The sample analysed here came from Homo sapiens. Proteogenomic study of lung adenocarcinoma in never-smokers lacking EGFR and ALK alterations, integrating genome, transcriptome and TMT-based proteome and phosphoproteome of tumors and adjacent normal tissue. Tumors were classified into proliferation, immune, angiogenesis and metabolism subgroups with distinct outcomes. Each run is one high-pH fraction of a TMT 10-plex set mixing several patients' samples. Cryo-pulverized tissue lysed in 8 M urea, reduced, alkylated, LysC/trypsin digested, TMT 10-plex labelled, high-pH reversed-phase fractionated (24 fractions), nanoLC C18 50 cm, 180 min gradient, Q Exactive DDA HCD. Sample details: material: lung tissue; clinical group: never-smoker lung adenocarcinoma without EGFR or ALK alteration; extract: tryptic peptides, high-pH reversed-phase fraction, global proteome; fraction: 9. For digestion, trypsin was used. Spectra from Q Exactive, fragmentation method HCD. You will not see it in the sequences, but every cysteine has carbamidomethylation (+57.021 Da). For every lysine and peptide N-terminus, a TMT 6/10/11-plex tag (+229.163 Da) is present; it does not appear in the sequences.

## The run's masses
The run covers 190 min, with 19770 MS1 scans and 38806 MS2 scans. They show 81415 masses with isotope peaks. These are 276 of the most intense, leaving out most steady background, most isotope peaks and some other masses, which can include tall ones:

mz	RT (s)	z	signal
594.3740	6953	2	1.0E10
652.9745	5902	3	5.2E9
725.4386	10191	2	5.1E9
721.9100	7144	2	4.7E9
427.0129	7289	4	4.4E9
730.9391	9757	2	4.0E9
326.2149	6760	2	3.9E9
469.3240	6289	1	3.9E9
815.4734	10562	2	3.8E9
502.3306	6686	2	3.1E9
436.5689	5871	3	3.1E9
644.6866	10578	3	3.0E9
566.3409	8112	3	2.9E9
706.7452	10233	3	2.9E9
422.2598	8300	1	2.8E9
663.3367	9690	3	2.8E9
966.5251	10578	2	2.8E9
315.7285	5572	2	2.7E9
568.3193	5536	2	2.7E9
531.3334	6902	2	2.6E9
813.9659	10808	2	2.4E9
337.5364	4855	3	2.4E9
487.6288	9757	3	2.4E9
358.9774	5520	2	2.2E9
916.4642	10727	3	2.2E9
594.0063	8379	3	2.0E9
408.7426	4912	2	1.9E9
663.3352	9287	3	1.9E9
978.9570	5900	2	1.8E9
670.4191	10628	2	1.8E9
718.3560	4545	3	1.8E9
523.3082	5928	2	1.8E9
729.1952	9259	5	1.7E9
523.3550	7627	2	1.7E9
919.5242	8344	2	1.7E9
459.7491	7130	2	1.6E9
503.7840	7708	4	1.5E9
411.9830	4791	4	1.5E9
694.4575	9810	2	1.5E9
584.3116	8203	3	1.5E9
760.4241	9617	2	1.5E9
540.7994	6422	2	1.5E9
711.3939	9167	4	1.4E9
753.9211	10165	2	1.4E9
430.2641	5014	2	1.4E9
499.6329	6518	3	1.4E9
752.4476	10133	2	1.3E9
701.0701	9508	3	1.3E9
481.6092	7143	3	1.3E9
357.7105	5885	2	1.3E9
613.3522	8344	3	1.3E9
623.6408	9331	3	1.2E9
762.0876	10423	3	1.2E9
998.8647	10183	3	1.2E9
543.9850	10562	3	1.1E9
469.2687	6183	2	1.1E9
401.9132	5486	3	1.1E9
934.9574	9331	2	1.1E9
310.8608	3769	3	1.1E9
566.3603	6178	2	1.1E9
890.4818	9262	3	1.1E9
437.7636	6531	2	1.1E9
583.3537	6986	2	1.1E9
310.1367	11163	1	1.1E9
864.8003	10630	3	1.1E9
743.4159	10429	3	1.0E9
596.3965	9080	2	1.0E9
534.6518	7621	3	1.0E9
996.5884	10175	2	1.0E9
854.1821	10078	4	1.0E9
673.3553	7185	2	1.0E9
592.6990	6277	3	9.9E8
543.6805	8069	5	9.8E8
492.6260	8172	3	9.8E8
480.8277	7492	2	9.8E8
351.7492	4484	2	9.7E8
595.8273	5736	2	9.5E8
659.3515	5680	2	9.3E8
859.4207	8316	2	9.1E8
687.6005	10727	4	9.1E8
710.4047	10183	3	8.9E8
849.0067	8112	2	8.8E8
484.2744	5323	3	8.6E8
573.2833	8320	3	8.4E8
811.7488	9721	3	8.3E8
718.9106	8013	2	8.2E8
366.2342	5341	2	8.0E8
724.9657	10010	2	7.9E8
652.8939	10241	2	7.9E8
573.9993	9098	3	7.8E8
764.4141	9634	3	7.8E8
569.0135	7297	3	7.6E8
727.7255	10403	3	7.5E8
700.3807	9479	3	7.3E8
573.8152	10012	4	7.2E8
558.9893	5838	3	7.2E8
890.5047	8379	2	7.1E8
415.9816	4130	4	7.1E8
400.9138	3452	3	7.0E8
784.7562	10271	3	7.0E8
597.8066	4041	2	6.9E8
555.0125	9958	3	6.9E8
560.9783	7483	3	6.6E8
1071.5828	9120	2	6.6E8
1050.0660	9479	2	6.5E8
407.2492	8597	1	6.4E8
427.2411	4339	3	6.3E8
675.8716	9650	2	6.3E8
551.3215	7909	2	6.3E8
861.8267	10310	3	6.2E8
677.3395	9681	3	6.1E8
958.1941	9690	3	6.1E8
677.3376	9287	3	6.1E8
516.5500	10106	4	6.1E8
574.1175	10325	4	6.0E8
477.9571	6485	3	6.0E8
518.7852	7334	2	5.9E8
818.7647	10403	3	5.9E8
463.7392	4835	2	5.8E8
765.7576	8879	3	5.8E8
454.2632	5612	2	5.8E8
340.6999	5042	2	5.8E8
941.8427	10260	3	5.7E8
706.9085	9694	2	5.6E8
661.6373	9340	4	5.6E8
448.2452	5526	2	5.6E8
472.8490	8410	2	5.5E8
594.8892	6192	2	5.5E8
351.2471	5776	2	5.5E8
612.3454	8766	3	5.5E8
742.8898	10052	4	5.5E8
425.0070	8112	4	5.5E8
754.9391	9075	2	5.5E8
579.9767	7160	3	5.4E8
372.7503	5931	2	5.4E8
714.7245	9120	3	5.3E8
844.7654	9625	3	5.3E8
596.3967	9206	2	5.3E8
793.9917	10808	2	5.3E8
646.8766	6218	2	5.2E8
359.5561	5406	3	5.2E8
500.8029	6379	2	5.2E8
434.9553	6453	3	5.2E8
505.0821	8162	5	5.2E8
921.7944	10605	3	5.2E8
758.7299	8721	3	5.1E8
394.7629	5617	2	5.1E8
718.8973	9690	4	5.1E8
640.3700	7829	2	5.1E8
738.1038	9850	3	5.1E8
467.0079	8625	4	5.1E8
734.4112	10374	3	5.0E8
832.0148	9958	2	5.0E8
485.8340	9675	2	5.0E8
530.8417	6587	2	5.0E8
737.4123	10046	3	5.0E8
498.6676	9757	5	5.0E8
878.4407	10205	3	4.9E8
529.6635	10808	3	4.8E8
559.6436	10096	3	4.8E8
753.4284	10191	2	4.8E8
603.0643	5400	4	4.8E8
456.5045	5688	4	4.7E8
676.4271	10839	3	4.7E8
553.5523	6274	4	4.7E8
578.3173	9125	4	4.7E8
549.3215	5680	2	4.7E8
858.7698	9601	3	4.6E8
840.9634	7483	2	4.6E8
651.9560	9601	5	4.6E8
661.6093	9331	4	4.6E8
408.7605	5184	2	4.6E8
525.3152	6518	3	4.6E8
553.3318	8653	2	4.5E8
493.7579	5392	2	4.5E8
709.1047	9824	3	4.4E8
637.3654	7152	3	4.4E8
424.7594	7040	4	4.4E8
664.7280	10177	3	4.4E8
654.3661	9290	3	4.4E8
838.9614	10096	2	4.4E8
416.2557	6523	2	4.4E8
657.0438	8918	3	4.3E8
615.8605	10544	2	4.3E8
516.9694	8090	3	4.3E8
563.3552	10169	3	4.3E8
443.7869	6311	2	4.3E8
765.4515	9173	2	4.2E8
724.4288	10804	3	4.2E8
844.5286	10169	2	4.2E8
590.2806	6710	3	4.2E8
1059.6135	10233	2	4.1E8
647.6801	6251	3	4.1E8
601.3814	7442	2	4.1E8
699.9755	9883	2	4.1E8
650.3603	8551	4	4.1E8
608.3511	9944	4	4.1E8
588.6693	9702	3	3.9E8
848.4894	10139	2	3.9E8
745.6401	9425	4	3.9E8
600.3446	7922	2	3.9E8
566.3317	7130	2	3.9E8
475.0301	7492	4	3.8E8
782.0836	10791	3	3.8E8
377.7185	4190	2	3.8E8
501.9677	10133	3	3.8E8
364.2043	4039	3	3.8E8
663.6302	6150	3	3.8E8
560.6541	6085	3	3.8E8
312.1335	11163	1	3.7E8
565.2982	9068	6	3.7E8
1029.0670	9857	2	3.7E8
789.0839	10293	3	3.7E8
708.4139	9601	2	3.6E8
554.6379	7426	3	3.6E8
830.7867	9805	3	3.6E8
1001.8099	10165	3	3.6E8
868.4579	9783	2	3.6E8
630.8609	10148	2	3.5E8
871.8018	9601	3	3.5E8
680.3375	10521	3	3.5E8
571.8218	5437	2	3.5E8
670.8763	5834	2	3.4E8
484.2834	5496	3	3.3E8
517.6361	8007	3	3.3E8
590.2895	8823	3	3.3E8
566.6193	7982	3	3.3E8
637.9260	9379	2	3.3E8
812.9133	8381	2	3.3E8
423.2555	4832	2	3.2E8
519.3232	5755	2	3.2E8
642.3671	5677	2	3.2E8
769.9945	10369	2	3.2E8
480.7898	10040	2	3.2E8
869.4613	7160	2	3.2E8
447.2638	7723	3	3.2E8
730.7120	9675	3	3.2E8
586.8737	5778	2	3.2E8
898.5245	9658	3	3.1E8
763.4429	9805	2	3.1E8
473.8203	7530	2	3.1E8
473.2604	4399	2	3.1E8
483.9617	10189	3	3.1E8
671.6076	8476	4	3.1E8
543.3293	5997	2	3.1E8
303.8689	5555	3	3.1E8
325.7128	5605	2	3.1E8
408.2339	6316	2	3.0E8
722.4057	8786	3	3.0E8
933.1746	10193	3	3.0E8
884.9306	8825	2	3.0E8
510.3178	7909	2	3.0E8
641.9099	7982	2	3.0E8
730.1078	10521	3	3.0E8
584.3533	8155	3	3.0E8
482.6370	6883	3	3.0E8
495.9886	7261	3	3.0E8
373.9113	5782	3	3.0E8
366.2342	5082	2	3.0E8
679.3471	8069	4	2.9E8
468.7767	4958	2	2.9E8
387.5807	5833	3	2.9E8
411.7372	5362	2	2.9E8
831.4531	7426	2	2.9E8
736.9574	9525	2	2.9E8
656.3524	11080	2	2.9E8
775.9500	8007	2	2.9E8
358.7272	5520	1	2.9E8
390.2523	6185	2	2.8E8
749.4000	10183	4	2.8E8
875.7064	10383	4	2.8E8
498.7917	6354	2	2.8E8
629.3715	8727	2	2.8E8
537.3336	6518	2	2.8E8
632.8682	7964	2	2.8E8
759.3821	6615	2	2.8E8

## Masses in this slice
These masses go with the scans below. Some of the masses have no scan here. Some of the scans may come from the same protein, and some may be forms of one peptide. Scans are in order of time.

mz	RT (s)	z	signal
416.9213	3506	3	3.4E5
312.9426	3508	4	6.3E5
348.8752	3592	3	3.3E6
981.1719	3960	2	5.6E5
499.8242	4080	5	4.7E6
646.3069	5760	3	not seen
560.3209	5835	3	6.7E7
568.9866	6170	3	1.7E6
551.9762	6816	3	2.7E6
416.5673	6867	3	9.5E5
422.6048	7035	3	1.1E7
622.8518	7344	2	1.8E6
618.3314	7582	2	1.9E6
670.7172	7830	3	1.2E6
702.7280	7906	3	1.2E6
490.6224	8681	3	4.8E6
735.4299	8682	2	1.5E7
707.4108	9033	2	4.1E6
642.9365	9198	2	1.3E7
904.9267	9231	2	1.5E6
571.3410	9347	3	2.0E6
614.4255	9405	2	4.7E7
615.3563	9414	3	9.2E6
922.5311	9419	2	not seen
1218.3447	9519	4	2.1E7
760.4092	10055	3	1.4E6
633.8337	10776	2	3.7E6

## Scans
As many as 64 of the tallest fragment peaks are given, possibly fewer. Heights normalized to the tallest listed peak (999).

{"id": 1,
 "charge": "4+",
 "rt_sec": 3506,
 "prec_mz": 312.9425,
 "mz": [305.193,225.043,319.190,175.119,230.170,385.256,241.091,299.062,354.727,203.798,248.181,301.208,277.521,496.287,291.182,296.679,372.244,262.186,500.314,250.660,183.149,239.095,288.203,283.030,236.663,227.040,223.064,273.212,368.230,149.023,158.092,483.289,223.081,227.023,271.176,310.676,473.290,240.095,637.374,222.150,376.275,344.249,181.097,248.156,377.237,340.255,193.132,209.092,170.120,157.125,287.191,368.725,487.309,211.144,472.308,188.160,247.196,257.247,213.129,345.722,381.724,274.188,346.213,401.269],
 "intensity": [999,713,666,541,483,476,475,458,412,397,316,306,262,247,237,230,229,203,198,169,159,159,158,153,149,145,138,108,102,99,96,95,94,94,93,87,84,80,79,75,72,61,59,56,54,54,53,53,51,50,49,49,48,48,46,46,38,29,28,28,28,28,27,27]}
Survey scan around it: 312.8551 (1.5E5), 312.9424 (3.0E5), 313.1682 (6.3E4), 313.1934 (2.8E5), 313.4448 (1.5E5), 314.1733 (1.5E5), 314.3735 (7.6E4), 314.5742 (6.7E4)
Possible identities:
1. GRGHVQPIR (99%)
Protein: Putative ribosomal protein eS26-like (RPS26P11, Q5JNZ5) (or a close relative)
Peak assignments: 319.190 b4^2+ | 175.119 y1 | 230.170 intact tag | 385.256 y3 | 496.287 y4-NH3 | 500.314 b3 | 250.660 b3^2+ | 288.203 y2 | 368.230 y3-NH3 | 158.092 y1-NH3 | 483.289 b3-NH3 | 271.176 y2-NH3 | 310.676 b4-NH3^2+ | 637.374 b4 | 222.150 b2^2+ | 193.132 y3^2+ | 287.191 b1 | 368.725 b5^2+ | 213.129 b4^3+

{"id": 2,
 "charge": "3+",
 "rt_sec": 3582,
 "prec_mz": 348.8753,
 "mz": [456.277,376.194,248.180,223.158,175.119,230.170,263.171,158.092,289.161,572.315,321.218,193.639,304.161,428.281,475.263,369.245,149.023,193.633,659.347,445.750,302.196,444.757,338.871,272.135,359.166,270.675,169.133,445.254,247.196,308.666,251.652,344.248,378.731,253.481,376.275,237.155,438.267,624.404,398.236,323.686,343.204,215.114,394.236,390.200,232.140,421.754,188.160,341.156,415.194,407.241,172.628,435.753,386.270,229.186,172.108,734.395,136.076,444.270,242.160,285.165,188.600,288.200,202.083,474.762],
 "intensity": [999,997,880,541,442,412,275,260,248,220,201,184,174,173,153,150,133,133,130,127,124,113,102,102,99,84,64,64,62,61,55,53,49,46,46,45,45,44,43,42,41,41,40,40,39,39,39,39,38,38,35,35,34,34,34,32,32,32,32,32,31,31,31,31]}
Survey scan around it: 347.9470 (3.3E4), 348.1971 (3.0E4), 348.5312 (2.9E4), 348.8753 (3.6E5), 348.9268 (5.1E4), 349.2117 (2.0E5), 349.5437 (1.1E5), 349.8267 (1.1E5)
Possible identities:
1. RSPVSGGR (99%)
Protein: Plexin-D1 (PLXND1, Q9Y4D7)
Peak assignments: 456.277 b2-NH3 | 376.194 y4 | 175.119 y1 | 230.170 intact tag | 158.092 y1-NH3 | 289.161 y3 | 572.315 y6 | 193.639 b1^2+ | 475.263 y5 | 659.347 y7 | 272.135 y3-NH3 | 359.166 y4-NH3 | 378.731 b5^2+ | 237.155 b2^2+ | 398.236 b6-H2O^2+ | 215.114 y2-NH3 | 232.140 y2 | 407.241 b6^2+ | 435.753 b7^2+ | 386.270 b1 | 188.600 y4^2+ | 202.083 int. SGG

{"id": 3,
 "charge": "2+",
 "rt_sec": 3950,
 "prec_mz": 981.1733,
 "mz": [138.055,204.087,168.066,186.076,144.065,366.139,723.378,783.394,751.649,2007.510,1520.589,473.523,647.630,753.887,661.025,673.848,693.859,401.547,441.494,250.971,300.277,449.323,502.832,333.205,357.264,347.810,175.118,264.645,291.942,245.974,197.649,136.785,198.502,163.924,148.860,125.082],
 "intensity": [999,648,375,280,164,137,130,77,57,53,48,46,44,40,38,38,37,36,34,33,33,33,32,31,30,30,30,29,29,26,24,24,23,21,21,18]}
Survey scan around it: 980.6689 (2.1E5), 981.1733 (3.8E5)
Possible identities: unidentified

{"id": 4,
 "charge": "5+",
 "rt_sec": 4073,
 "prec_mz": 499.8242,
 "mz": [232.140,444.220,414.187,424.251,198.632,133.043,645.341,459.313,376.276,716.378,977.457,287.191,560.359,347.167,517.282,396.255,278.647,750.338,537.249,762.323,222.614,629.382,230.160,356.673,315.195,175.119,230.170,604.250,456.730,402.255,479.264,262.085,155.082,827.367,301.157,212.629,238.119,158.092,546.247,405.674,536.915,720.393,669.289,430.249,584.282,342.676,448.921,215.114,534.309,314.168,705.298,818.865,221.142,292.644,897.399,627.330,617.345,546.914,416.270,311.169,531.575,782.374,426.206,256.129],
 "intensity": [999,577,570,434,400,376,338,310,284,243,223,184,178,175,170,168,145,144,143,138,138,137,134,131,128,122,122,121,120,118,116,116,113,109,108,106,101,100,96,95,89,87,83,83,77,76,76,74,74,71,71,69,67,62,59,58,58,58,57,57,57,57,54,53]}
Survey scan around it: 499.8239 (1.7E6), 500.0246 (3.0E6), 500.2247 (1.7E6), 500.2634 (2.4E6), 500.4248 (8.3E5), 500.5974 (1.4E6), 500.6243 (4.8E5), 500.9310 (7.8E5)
Possible identities:
1. GHCQDINECRHPGTCPDGR (99%)
Protein: Latent-transforming growth factor beta-binding protein 2 (LTBP2, Q14767)
Peak assignments: 232.140 y2 | 444.220 y4 | 414.187 b5^2+ | 424.251 b2 | 133.043 imm. C(cam) | 287.191 b1 | 347.167 y3 | 396.255 a2 | 750.338 b10^2+ | 762.323 y7 | 222.614 y4^2+ | 356.673 b4^2+ | 175.119 y1 | 230.170 intact tag | 604.250 y5 | 262.085 int. TC | 155.082 int. PG | 827.367 b5 | 212.629 b2^2+ | 238.119 int. PGT-H2O | 158.092 y1-NH3 | 546.247 b11^3+ | 405.674 b5-NH3^2+ | 584.282 b3 | 215.114 y2-NH3 | 705.298 y6 | 818.865 b11^2+ | 292.644 b3^2+ | 426.206 y4-H2O | 256.129 int. PGT

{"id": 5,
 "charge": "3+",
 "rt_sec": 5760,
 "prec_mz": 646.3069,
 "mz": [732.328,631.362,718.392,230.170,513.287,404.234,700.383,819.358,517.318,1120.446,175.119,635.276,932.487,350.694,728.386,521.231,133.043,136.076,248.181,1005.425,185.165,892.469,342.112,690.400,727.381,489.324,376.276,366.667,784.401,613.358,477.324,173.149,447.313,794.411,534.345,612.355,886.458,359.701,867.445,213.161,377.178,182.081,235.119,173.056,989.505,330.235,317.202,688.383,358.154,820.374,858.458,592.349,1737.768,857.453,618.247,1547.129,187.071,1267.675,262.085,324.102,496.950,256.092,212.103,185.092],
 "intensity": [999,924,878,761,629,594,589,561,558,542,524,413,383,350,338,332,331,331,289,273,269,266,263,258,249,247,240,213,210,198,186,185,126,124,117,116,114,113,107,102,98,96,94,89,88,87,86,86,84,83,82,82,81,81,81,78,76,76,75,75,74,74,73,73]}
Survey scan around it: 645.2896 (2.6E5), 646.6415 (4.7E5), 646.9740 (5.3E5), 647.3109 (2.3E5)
Possible identities:
1. SSINSVDGESPNGSSDR (99%)
Protein: TBC1 domain family member 23 (TBC1D23, Q9NUY8)
Peak assignments: 732.328 y7 | 631.362 b4 | 718.392 b5 | 230.170 intact tag | 404.234 b2 | 700.383 b5-H2O | 819.358 y8 | 517.318 b3 | 1120.446 y11 | 175.119 y1 | 635.276 y6 | 932.487 b7 | 521.231 y5 | 1005.425 y10 | 690.400 a5 | 489.324 a3 | 366.667 y7^2+ | 377.178 y3 | 173.056 int. DG | 989.505 b8 | 317.202 b1 | 358.154 y7-NH3^2+ | 618.247 y6-NH3 | 187.071 int. GE | 212.103 int. PN | 185.092 int. SP

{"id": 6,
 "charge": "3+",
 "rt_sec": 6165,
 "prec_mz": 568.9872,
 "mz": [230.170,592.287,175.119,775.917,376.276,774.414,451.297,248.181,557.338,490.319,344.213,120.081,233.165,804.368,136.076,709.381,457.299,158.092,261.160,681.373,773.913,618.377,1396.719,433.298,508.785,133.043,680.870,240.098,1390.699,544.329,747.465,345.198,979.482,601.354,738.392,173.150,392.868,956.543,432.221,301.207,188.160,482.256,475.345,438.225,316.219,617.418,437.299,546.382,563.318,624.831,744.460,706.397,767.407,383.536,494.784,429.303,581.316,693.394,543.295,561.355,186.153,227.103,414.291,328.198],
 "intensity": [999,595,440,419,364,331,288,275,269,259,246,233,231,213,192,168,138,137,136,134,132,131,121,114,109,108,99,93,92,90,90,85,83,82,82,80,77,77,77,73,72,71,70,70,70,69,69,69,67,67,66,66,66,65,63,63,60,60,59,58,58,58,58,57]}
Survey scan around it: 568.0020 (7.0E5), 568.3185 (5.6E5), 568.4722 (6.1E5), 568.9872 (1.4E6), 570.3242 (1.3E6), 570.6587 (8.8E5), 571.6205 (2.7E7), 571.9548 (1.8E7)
Possible identities:
1. NISKPDSCGLR (99%)
Protein: Microtubule-associated tumor suppressor 1 (MTUS1, Q9ULD2)
Peak assignments: 230.170 intact tag | 592.287 y5 | 175.119 y1 | 451.297 b4^2+ | 557.338 b6^2+ | 344.213 b1 | 804.368 y7 | 709.381 b9^2+ | 457.299 b2 | 158.092 y1-NH3 | 681.373 y10^2+ | 133.043 imm. C(cam) | 680.870 b8^2+ | 544.329 b3 | 316.219 a1 | 563.318 parent-NH3^3+ | 624.831 y9^2+ | 429.303 a2 | 581.316 y8^2+ | 328.198 y3-NH3

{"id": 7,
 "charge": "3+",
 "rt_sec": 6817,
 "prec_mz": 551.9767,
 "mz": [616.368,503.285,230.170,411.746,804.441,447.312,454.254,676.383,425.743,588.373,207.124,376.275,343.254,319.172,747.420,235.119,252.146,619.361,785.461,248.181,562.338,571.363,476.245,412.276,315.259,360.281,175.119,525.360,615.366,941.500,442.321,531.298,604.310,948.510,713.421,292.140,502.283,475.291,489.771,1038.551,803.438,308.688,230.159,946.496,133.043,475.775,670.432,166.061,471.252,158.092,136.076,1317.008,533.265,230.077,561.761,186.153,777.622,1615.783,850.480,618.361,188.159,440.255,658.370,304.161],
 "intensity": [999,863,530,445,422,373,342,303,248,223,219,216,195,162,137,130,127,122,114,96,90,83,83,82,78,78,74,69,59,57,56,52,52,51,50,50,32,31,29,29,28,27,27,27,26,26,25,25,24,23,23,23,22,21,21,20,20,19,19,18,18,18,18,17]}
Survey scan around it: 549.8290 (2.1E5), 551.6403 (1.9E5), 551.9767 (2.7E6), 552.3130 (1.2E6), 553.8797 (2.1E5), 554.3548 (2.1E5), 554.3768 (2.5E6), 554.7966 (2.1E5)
Possible identities:
1. ICLPHGAGGDAK (99%)
Protein: Plexin-D1 (PLXND1, Q9Y4D7)
Peak assignments: 616.368 b3 | 503.285 b2 | 230.170 intact tag | 804.441 y7 | 447.312 y2 | 454.254 b6^2+ | 676.383 y5 | 425.743 b5^2+ | 588.373 a3 | 207.124 int. PH-CO | 376.275 y1 | 343.254 b1 | 747.420 y6 | 235.119 int. PH | 619.361 y4 | 562.338 y3 | 315.259 a1 | 941.500 y8 | 604.310 b10^2+ | 713.421 b4 | 292.140 int. PHG | 475.291 a2 | 489.771 b7^2+ | 1038.551 y9 | 133.043 imm. C(cam) | 471.252 y8^2+ | 230.077 int. GGD | 850.480 b5 | 658.370 y5-H2O

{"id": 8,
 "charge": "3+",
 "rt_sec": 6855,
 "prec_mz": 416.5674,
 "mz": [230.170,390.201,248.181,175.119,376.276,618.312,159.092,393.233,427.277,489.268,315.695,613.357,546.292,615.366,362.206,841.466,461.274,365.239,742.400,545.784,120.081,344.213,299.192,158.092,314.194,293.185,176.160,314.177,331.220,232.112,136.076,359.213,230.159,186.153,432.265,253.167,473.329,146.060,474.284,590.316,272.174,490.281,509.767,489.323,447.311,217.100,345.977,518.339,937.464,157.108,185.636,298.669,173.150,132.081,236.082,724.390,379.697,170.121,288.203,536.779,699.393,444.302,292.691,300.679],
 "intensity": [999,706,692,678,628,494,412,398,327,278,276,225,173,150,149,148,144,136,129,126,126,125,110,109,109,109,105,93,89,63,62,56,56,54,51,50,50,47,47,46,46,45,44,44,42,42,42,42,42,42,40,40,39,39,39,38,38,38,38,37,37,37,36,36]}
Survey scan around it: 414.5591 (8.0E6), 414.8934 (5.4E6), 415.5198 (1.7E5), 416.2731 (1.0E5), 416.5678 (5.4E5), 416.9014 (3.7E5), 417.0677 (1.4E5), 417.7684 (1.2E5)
Possible identities:
1. CVEWLRR (99%)
Protein: HLA class I histocompatibility antigen, B alpha chain (HLA-B, P01889) (or a close relative)
Peak assignments: 230.170 intact tag | 390.201 b1 | 175.119 y1 | 618.312 b3 | 159.092 imm. W | 427.277 y3-NH3 | 489.268 b2 | 315.695 y4^2+ | 613.357 y4-NH3 | 362.206 a1 | 841.466 y6-NH3 | 461.274 a2 | 742.400 y5-NH3 | 158.092 y1-NH3 | 314.194 y2-NH3 | 331.220 y2 | 590.316 a3 | 157.108 y1-H2O | 444.302 y3

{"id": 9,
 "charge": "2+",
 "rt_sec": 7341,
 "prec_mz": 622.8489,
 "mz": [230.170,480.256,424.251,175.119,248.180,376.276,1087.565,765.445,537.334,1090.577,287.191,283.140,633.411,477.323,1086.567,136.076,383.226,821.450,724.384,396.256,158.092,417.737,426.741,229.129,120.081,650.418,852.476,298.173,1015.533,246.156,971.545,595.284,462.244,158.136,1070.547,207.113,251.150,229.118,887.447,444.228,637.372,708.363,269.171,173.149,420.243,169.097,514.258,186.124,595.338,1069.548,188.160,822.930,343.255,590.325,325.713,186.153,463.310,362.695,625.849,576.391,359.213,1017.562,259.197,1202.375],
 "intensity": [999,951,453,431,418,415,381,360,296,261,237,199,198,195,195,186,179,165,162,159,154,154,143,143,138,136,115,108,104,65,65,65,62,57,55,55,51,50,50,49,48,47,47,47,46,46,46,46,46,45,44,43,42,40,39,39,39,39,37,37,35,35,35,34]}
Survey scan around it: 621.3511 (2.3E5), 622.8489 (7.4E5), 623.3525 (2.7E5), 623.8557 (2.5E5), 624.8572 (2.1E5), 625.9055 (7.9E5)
Possible identities:
1. GHLLDSFAR (99%)
Protein: Xaa-Pro aminopeptidase 1 (XPNPEP1, Q9NQW7)
Peak assignments: 230.170 intact tag | 480.256 y4 | 424.251 b2 | 175.119 y1 | 765.445 b5 | 537.334 b3 | 287.191 b1 | 383.226 b5^2+ | 821.450 y7 | 396.256 a2 | 158.092 y1-NH3 | 417.737 b6-H2O^2+ | 426.741 b6^2+ | 229.129 y2-NH3 | 120.081 imm. F | 650.418 b4 | 852.476 b6 | 246.156 y2 | 595.284 y5 | 462.244 y4-H2O | 251.150 int. HL | 229.118 int. LD | 708.363 y6 | 325.713 b4^2+ | 259.197 a1

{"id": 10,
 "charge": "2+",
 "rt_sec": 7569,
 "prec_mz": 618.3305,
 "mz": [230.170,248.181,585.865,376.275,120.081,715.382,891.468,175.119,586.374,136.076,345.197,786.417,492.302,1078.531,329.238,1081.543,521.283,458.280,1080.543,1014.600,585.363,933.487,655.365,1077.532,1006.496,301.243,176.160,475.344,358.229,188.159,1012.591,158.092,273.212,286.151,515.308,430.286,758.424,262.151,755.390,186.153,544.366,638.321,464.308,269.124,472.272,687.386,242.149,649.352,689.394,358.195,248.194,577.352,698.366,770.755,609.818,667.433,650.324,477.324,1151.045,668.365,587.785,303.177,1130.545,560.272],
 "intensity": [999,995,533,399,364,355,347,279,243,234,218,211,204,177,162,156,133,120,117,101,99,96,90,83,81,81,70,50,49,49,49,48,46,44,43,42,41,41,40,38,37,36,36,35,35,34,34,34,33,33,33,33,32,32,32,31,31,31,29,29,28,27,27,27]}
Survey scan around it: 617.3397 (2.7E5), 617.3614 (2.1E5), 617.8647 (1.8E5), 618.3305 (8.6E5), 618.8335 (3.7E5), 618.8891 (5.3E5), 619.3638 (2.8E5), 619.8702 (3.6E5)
Possible identities:
1. DLQEAFQR (99%)
Protein: Charged multivesicular body protein 7 (CHMP7, Q8WUX9)
Peak assignments: 230.170 intact tag | 120.081 imm. F | 715.382 b4 | 891.468 y7 | 175.119 y1 | 345.197 b1 | 786.417 b5 | 521.283 y4 | 458.280 b2 | 933.487 b6 | 158.092 y1-NH3 | 286.151 y2-NH3 | 430.286 a2 | 758.424 a5 | 687.386 a4 | 609.818 parent-NH3^2+ | 650.324 y5 | 303.177 y2

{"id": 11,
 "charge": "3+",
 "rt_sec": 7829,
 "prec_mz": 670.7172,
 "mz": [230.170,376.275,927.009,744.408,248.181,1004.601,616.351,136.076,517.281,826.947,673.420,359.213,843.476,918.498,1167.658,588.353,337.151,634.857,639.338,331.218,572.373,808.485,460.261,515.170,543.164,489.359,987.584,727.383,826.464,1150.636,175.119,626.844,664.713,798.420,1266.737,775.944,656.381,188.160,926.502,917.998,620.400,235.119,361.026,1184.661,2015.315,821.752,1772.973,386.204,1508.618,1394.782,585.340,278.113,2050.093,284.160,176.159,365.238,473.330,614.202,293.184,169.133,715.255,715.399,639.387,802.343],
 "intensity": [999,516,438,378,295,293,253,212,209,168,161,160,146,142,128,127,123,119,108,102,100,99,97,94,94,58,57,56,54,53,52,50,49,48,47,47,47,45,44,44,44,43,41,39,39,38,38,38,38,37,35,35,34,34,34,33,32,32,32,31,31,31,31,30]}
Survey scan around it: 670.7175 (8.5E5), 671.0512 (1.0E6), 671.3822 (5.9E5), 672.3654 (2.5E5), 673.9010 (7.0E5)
Possible identities:
1. ETGVQVYNSLTGRK (99%)
Protein: Probable cysteine--tRNA ligase, mitochondrial (CARS2, Q9HA77)
Peak assignments: 230.170 intact tag | 376.275 y1 | 744.408 b5 | 1004.601 y7 | 616.351 b4 | 136.076 imm. Y | 517.281 b3 | 673.420 y4-NH3 | 359.213 b1 | 843.476 b6 | 1167.658 y8 | 588.353 a4 | 331.218 a1 | 572.373 y3-NH3 | 460.261 b2 | 987.584 y7-NH3 | 727.383 b5-NH3 | 826.464 y13^2+ | 1150.636 y8-NH3 | 664.713 parent-H2O^3+ | 1266.737 y9 | 775.944 y12^2+ | 386.204 int. TGVQ | 1394.782 y10 | 278.113 int. YN

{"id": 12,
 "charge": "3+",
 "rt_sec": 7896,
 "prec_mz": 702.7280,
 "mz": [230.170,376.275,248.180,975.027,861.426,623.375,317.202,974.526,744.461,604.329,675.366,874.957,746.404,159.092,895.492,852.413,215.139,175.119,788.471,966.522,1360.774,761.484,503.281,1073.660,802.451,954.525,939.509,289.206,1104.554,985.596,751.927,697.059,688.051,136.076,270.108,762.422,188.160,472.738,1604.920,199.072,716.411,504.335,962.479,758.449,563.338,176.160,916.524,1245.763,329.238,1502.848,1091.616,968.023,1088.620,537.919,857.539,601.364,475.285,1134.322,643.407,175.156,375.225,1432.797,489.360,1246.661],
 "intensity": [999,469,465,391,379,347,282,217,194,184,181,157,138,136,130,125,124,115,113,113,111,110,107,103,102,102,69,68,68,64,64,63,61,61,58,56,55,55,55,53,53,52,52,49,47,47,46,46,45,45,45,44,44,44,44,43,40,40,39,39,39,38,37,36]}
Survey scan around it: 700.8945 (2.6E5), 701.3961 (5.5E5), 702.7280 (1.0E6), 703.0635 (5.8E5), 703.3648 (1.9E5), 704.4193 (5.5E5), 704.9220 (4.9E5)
Possible identities:
1. SWTAADTAAQITQRK (99%)
Protein: HLA class I histocompatibility antigen, B alpha chain (HLA-B, P01889) (or a close relative)
Peak assignments: 230.170 intact tag | 376.275 y1 | 861.426 b6 | 623.375 y9^2+ | 317.202 b1 | 744.461 y4-NH3 | 604.329 b3 | 675.366 b4 | 746.404 b5 | 159.092 imm. W | 895.492 y14^2+ | 215.139 int. IT | 1360.774 y10 | 761.484 y4 | 503.281 b2 | 1073.660 y7 | 802.451 y13^2+ | 289.206 a1 | 1104.554 b9 | 985.596 y6-NH3 | 751.927 y12^2+ | 697.059 parent-NH3^3+ | 716.411 y11^2+ | 962.479 b7 | 1502.848 y12 | 857.539 y5-NH3 | 475.285 a2 | 643.407 y3-NH3

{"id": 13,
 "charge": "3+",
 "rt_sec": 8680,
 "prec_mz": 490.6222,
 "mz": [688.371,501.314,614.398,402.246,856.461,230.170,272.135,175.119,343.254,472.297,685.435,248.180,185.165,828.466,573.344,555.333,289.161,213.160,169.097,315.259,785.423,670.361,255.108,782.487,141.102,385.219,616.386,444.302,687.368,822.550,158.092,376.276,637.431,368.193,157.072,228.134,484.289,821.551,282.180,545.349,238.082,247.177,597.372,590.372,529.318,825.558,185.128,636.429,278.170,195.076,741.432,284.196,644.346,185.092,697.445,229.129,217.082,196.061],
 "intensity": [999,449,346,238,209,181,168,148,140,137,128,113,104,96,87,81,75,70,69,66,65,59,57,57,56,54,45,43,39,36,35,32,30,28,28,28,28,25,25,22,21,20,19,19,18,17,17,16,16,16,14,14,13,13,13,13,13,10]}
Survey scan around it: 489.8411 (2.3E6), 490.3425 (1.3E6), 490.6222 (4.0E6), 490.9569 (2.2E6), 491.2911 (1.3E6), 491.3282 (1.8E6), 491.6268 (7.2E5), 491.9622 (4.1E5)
Possible identities:
1. LETDPAIVINR (99%)
Protein: Phosphopantothenate--cysteine ligase (PPCS, Q9HAB8)
Peak assignments: 688.371 b4 | 501.314 y4 | 614.398 y5 | 402.246 y3 | 856.461 b6 | 230.170 intact tag | 272.135 y2-NH3 | 175.119 y1 | 343.254 b1 | 472.297 b2 | 685.435 y6 | 185.165 int. IV-CO | 828.466 a6 | 573.344 b3 | 555.333 b3-H2O | 289.161 y2 | 213.160 int. IV | 169.097 int. PA | 315.259 a1 | 785.423 b5 | 670.361 b4-H2O | 782.487 y7 | 141.102 int. PA-CO | 385.219 y3-NH3 | 444.302 a2 | 158.092 y1-NH3 | 228.134 int. IN | 484.289 y4-NH3 | 282.180 int. PAI | 545.349 a3 | 597.372 y5-NH3 | 185.128 int. AI | 284.196 int. AIV | 217.082 int. TD

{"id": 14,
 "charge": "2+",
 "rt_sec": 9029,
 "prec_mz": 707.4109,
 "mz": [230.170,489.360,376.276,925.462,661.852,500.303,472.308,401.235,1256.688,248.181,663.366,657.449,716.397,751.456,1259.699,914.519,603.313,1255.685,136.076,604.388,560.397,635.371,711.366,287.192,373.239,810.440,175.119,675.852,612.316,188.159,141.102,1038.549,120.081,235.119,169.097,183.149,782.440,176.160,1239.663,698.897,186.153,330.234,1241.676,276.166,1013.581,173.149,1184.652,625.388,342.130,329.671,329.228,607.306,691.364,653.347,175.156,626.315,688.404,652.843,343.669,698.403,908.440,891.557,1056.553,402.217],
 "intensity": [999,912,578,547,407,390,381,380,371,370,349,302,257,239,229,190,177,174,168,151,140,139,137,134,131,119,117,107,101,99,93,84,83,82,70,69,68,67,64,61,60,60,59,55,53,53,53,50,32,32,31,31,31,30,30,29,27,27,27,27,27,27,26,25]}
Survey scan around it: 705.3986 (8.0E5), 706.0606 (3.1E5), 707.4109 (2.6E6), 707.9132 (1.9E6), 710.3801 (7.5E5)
Possible identities:
1. GNVYFDLK (99%)
Protein: Probable cysteine--tRNA ligase, mitochondrial (CARS2, Q9HA77)
Peak assignments: 230.170 intact tag | 489.360 y2 | 376.276 y1 | 925.462 b6 | 500.303 b3 | 472.308 a3 | 401.235 b2 | 663.366 b4 | 751.456 y4 | 914.519 y5 | 136.076 imm. Y | 604.388 y3 | 635.371 a4 | 287.192 b1 | 373.239 a2 | 810.440 b5 | 1038.549 b7 | 120.081 imm. F | 782.440 a5 | 698.897 parent-NH3^2+ | 1013.581 y6 | 698.403 parent-H2O^2+ | 908.440 b6-NH3

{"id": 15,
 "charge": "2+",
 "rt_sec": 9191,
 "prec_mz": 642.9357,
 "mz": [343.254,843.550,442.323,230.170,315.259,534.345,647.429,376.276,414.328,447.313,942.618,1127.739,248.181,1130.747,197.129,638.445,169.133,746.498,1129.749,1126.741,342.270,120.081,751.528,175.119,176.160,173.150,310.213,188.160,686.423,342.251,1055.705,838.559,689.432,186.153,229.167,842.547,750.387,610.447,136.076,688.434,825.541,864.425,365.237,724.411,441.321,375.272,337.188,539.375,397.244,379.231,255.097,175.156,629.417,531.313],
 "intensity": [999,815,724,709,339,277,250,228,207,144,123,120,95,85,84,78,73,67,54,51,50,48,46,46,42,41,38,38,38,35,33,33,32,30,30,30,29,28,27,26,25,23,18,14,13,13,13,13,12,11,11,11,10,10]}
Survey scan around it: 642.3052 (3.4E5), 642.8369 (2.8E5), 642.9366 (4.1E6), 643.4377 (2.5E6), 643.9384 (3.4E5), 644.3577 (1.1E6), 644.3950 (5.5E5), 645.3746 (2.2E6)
Possible identities:
1. LVPVLSAK (99%)
Protein: Transaldolase (TALDO1, P37837)
Peak assignments: 343.254 b1 | 843.550 y6 | 442.323 b2 | 230.170 intact tag | 315.259 a1 | 534.345 y3 | 647.429 y4 | 376.276 y1 | 414.328 a2 | 447.313 y2 | 942.618 y7 | 197.129 int. VP | 638.445 b4 | 169.133 int. VP-CO | 746.498 y5 | 751.528 b5 | 310.213 int. PVL | 838.559 b6 | 610.447 a4 | 825.541 y6-H2O | 365.237 y5-NH3^2+ | 539.375 b3 | 397.244 int. PVLS | 629.417 y4-H2O

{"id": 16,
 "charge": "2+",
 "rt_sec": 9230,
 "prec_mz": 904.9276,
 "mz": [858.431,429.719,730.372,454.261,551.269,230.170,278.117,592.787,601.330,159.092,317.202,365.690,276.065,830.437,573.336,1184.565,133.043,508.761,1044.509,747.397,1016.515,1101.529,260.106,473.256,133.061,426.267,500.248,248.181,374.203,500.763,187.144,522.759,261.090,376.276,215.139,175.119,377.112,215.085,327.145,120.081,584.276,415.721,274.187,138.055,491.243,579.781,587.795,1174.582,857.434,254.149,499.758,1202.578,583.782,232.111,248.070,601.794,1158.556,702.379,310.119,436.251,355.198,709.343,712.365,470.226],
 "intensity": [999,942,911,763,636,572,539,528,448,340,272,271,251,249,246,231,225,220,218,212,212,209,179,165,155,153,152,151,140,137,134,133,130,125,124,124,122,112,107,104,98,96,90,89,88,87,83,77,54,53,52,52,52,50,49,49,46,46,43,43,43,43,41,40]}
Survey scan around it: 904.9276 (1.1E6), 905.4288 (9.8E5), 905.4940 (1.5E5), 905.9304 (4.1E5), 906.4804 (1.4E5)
Possible identities:
1. SHFEQWGTLTDCV (99%)
Protein: Heterogeneous nuclear ribonucleoprotein A1 (HNRNPA1, P09651) (or a close relative)
Peak assignments: 858.431 b5 | 730.372 b4 | 454.261 b2 | 551.269 b7^2+ | 230.170 intact tag | 278.117 y2 | 592.787 b8-H2O^2+ | 601.330 b3 | 159.092 imm. W | 317.202 b1 | 276.065 int. DC | 830.437 a5 | 573.336 a3 | 1184.565 b8-H2O | 133.043 imm. C(cam) | 1044.509 b6 | 1016.515 a6 | 1101.529 b7 | 260.106 y2-H2O | 426.267 a2 | 187.144 int. TL-CO | 522.759 b6^2+ | 215.139 int. TL | 377.112 int. TDC | 120.081 imm. F | 1174.582 a8 | 1202.578 b8 | 248.070 int. DC-CO | 601.794 b8^2+ | 702.379 a4 | 436.251 b2-H2O | 712.365 b4-H2O

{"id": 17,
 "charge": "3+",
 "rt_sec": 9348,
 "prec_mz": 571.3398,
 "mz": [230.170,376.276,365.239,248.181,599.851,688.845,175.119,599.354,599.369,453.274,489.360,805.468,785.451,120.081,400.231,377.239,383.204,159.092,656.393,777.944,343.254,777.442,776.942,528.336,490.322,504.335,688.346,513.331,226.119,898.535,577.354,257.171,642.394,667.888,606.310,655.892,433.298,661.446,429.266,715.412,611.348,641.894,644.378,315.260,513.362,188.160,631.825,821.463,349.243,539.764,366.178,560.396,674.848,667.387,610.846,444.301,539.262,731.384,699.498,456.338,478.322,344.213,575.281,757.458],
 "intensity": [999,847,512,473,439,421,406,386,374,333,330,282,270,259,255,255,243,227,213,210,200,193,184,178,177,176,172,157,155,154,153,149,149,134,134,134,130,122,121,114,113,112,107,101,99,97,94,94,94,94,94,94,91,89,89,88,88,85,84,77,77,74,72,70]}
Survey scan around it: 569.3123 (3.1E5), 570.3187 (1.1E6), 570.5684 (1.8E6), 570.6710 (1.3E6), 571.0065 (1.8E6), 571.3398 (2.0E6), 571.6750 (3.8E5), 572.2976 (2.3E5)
Possible identities:
1. QAVAWLVAMHK (99%)
Protein: Zinc finger FYVE domain-containing protein 21 (ZFYVE21, Q9BQ24)
Peak assignments: 230.170 intact tag | 376.276 y1 | 599.369 b4 | 785.451 b5 | 159.092 imm. W | 528.336 b3 | 513.331 y2 | 898.535 b6 | 257.171 y2^2+ | 429.266 b2 | 715.412 y4 | 644.378 y3 | 757.458 a5

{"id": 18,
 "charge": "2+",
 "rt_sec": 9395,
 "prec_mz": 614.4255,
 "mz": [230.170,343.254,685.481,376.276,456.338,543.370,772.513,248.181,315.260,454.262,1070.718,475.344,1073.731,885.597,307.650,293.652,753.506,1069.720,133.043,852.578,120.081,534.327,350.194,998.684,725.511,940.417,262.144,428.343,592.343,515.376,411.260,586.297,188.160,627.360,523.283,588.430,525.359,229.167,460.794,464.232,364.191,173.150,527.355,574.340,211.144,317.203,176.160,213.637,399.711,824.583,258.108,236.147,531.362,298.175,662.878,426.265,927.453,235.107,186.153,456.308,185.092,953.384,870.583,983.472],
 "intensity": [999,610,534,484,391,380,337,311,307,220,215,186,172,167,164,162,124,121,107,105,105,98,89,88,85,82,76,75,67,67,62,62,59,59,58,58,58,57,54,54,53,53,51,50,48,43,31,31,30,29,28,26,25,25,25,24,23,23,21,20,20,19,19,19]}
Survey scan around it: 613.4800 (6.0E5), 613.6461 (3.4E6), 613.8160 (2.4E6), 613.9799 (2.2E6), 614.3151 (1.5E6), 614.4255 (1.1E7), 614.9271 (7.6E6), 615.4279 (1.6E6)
Possible identities:
1. LLSPLVK (85%)
2. ILSPLVK (10%)
Protein: Phosphopantothenate--cysteine ligase (PPCS, Q9HAB8) (or a close relative)
Peak assignments, assuming the first: 230.170 intact tag | 343.254 b1 | 685.481 y4 | 376.276 y1 | 456.338 b2 | 543.370 b3 | 772.513 y5 | 315.260 a1 | 475.344 y2 | 885.597 y6 | 753.506 b5 | 852.578 b6 | 725.511 a5 | 428.343 a2 | 515.376 a3 | 411.260 int. LSPL | 588.430 y3 | 525.359 b3-H2O | 211.144 int. PL | 824.583 a6 | 298.175 int. LSP | 185.092 int. SP

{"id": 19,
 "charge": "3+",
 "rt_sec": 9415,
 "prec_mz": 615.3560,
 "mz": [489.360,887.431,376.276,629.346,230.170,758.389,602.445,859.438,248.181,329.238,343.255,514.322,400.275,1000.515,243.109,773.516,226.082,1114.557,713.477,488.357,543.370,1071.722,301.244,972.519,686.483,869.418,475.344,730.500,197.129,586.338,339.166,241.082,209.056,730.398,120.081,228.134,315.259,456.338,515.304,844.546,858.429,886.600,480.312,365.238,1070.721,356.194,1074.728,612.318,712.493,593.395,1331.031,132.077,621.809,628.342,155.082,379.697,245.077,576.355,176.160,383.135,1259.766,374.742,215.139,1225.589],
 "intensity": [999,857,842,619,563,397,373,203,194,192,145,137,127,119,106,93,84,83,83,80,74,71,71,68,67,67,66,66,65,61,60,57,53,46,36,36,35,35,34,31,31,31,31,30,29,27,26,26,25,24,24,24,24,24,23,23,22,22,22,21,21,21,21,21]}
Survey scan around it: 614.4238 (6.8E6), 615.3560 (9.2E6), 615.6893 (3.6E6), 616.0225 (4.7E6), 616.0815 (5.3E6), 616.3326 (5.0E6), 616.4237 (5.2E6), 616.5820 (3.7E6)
Possible identities:
1. VANDEELNQLLK (99%)
Protein: Core histone macro-H2A.1 (MACROH2A1, O75367) (or a close relative)
Peak assignments: 489.360 y2 | 887.431 b6 | 376.276 y1 | 629.346 b4 | 230.170 intact tag | 758.389 b5 | 602.445 y3 | 859.438 a6 | 329.238 b1 | 514.322 b3 | 400.275 b2 | 1000.515 b7 | 243.109 int. NQ | 1114.557 b8 | 713.477 y4-NH3 | 301.244 a1 | 972.519 a7 | 869.418 b6-H2O | 730.500 y4 | 730.398 a5 | 228.134 int. LN | 844.546 y5 | 356.194 int. LNQ | 612.318 b4-NH3 | 712.493 y4-H2O | 245.077 int. DE | 1225.589 b9-NH3

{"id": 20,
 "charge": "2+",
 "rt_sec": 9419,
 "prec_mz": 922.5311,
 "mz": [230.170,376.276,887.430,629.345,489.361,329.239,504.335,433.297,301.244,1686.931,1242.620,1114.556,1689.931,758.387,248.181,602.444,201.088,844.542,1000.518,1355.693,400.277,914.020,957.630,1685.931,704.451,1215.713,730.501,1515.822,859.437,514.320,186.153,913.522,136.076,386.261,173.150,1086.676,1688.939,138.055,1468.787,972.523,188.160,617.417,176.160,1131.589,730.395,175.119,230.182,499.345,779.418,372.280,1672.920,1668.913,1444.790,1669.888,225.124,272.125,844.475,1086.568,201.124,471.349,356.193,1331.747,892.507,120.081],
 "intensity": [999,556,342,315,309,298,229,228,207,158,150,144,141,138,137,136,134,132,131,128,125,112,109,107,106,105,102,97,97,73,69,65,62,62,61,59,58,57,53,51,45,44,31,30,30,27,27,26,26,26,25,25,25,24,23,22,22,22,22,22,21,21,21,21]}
Same neutral mass as scan 19, at another charge and at about the same time. Shared peaks include that scan's b6, b7, b8, y1, y2, y3, y4 and y5.
Possible identities:
1. VANDEELNQLLK (99%)
Protein: Core histone macro-H2A.1 (MACROH2A1, O75367) (or a close relative)
Peak assignments: 230.170 intact tag | 376.276 y1 | 887.430 b6 | 629.345 b4 | 489.361 y2 | 329.239 b1 | 301.244 a1 | 1242.620 b9 | 1114.556 b8 | 758.387 b5 | 602.444 y3 | 844.542 y5 | 1000.518 b7 | 1355.693 b10 | 400.277 b2 | 914.020 parent-NH3^2+ | 957.630 y6 | 1215.713 y8 | 730.501 y4 | 1515.822 y11 | 859.437 a6 | 514.320 b3 | 913.522 parent-H2O^2+ | 1086.676 y7 | 1468.787 b11 | 972.523 a7 | 730.395 a5 | 372.280 a2 | 1444.790 y10 | 1086.568 a8 | 471.349 y2-H2O | 356.193 int. LNQ

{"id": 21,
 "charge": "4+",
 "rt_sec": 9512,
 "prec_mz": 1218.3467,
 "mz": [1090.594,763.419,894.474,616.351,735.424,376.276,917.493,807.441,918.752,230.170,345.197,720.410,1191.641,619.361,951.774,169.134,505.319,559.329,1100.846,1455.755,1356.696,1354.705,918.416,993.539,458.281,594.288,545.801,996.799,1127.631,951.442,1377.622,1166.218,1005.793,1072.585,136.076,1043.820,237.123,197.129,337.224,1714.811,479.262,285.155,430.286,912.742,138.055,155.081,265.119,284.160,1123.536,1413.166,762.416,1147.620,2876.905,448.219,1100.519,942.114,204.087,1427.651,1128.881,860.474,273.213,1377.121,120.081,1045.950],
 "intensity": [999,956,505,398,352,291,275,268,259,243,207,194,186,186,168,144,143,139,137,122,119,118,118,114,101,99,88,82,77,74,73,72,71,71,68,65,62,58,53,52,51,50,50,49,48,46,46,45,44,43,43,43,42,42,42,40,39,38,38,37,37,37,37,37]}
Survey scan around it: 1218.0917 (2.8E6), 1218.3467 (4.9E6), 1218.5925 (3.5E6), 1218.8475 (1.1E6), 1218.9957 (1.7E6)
Possible identities: unassigned

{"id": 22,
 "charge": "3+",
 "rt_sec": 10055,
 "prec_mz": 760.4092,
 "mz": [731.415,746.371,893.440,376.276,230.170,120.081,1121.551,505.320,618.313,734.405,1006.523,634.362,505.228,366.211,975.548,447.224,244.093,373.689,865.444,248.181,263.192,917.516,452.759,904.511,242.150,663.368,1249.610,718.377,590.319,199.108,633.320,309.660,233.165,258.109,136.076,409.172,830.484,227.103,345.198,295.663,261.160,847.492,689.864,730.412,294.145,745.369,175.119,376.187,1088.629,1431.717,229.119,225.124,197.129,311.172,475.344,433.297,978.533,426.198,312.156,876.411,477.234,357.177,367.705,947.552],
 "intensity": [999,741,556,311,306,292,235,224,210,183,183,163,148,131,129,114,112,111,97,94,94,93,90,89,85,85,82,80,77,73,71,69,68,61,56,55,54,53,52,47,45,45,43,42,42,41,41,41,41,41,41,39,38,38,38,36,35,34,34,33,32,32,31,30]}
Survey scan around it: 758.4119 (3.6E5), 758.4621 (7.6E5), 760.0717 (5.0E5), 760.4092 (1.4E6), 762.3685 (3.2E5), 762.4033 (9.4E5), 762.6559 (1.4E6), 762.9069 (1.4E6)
Possible identities:
1. DCLQFIDQLSVPEEK (90%)
Protein: TBC1 domain family member 23 (TBC1D23, Q9NUY8)
Peak assignments: 731.415 y4 | 746.371 b4 | 893.440 b5 | 376.276 y1 | 230.170 intact tag | 120.081 imm. F | 1121.551 b7 | 505.320 y2 | 618.313 b3 | 1006.523 b6 | 634.362 y3 | 505.228 b2 | 366.211 y4^2+ | 244.093 int. DQ | 865.444 a5 | 917.516 y6 | 242.150 int. LQ | 1249.610 b8 | 718.377 a4 | 590.319 a3 | 199.108 int. PE-CO | 233.165 int. FI-CO | 830.484 y5 | 227.103 int. PE | 345.198 b1 | 261.160 int. FI | 376.187 int. FID | 1431.717 b10-H2O | 229.119 int. ID | 197.129 int. VP | 978.533 a6 | 876.411 b5-NH3 | 477.234 a2 | 357.177 int. IDQ

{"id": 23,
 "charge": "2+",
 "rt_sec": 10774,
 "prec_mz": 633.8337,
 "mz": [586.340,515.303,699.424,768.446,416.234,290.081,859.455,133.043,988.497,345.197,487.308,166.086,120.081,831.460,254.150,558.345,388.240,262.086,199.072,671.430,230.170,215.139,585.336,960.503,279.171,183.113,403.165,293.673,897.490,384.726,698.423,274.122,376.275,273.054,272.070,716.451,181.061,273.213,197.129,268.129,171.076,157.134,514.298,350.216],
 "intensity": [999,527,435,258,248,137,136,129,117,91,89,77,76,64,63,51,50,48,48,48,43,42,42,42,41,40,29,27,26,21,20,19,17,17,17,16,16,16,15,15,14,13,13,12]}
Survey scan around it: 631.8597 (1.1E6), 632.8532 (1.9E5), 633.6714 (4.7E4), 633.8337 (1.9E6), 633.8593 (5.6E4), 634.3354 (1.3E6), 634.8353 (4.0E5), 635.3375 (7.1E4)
Possible identities:
1. DAVALCELF (99%)
Protein: Xaa-Pro aminopeptidase 1 (XPNPEP1, Q9NQW7)
Peak assignments: 586.340 b4 | 515.303 b3 | 699.424 b5 | 416.234 b2 | 290.081 int. CE | 859.455 b6 | 133.043 imm. C(cam) | 988.497 b7 | 345.197 b1 | 487.308 a3 | 166.086 y1 | 120.081 imm. F | 831.460 a6 | 558.345 a4 | 388.240 a2 | 262.086 int. CE-CO | 671.430 a5 | 230.170 intact tag | 960.503 a7 | 279.171 y2 | 403.165 int. LCE | 274.122 int. LC | 272.070 int. CE-H2O

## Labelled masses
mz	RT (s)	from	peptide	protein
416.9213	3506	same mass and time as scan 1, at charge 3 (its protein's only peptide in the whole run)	GRGHVQPIR	RPS26P11 (or a close relative) (rests on one peptide)
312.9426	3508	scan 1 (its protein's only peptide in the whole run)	GRGHVQPIR	RPS26P11 (or a close relative) (rests on one peptide)
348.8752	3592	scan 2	RSPVSGGR	PLXND1
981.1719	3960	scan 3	not assigned	-
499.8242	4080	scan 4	GHCQDINECRHPGTCPDGR	LTBP2
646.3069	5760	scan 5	SSINSVDGESPNGSSDR	TBC1D23
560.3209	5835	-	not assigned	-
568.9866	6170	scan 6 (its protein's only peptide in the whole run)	NISKPDSCGLR	MTUS1 (rests on one peptide)
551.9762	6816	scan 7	ICLPHGAGGDAK	PLXND1
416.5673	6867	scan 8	CVEWLRR	HLA-B (or a close relative)
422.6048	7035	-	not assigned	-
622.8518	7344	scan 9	GHLLDSFAR	XPNPEP1
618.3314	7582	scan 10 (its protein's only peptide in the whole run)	DLQEAFQR	CHMP7 (rests on one peptide)
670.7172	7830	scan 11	ETGVQVYNSLTGRK	CARS2
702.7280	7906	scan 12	SWTAADTAAQITQRK	HLA-B (or a close relative)
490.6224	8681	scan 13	LETDPAIVINR	PPCS
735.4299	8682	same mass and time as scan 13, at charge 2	LETDPAIVINR	PPCS
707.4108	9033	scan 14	GNVYFDLK	CARS2
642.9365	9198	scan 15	LVPVLSAK	TALDO1
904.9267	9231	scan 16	SHFEQWGTLTDCV	HNRNPA1 (or a close relative)
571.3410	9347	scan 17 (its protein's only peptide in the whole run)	QAVAWLVAMHK	ZFYVE21 (rests on one peptide)
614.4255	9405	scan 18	LLSPLVK	PPCS (or a close relative)
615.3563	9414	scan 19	VANDEELNQLLK	MACROH2A1 (or a close relative)
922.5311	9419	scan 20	VANDEELNQLLK	MACROH2A1 (or a close relative)
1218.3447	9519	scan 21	not assigned	-
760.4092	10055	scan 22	DCLQFIDQLSVPEEK	TBC1D23
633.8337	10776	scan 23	DAVALCELF	XPNPEP1

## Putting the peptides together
- Scans 2 and 7: 2 peptides of Plexin-D1 (PLXND1, Q9Y4D7). These scans cover residues 321-332 and 1078-1085 of its 1925 residues.
- Scans 5 and 22: 2 peptides of TBC1 domain family member 23 (TBC1D23, Q9NUY8). These scans cover residues 85-99 and 465-481 of its 699 residues.
- Scans 8 and 12: 2 peptides of HLA class I histocompatibility antigen, B alpha chain (HLA-B, P01889). These scans cover residues 156-170 and 188-194 of its 362 residues. Each could also come from a close relative.
- Scans 9 and 23: 2 peptides of Xaa-Pro aminopeptidase 1 (XPNPEP1, Q9NQW7). These scans cover residues 337-345 and 465-473 of its 623 residues.
- Scans 11 and 14: 2 peptides of Probable cysteine--tRNA ligase, mitochondrial (CARS2, Q9HA77). These scans cover residues 49-62 and 191-198 of its 564 residues.
- Scans 13 and 18: 2 peptides of Phosphopantothenate--cysteine ligase (PPCS, Q9HAB8). These scans cover residues 213-219 and 232-242 of its 311 residues. 1 of the peptides could also come from a close relative.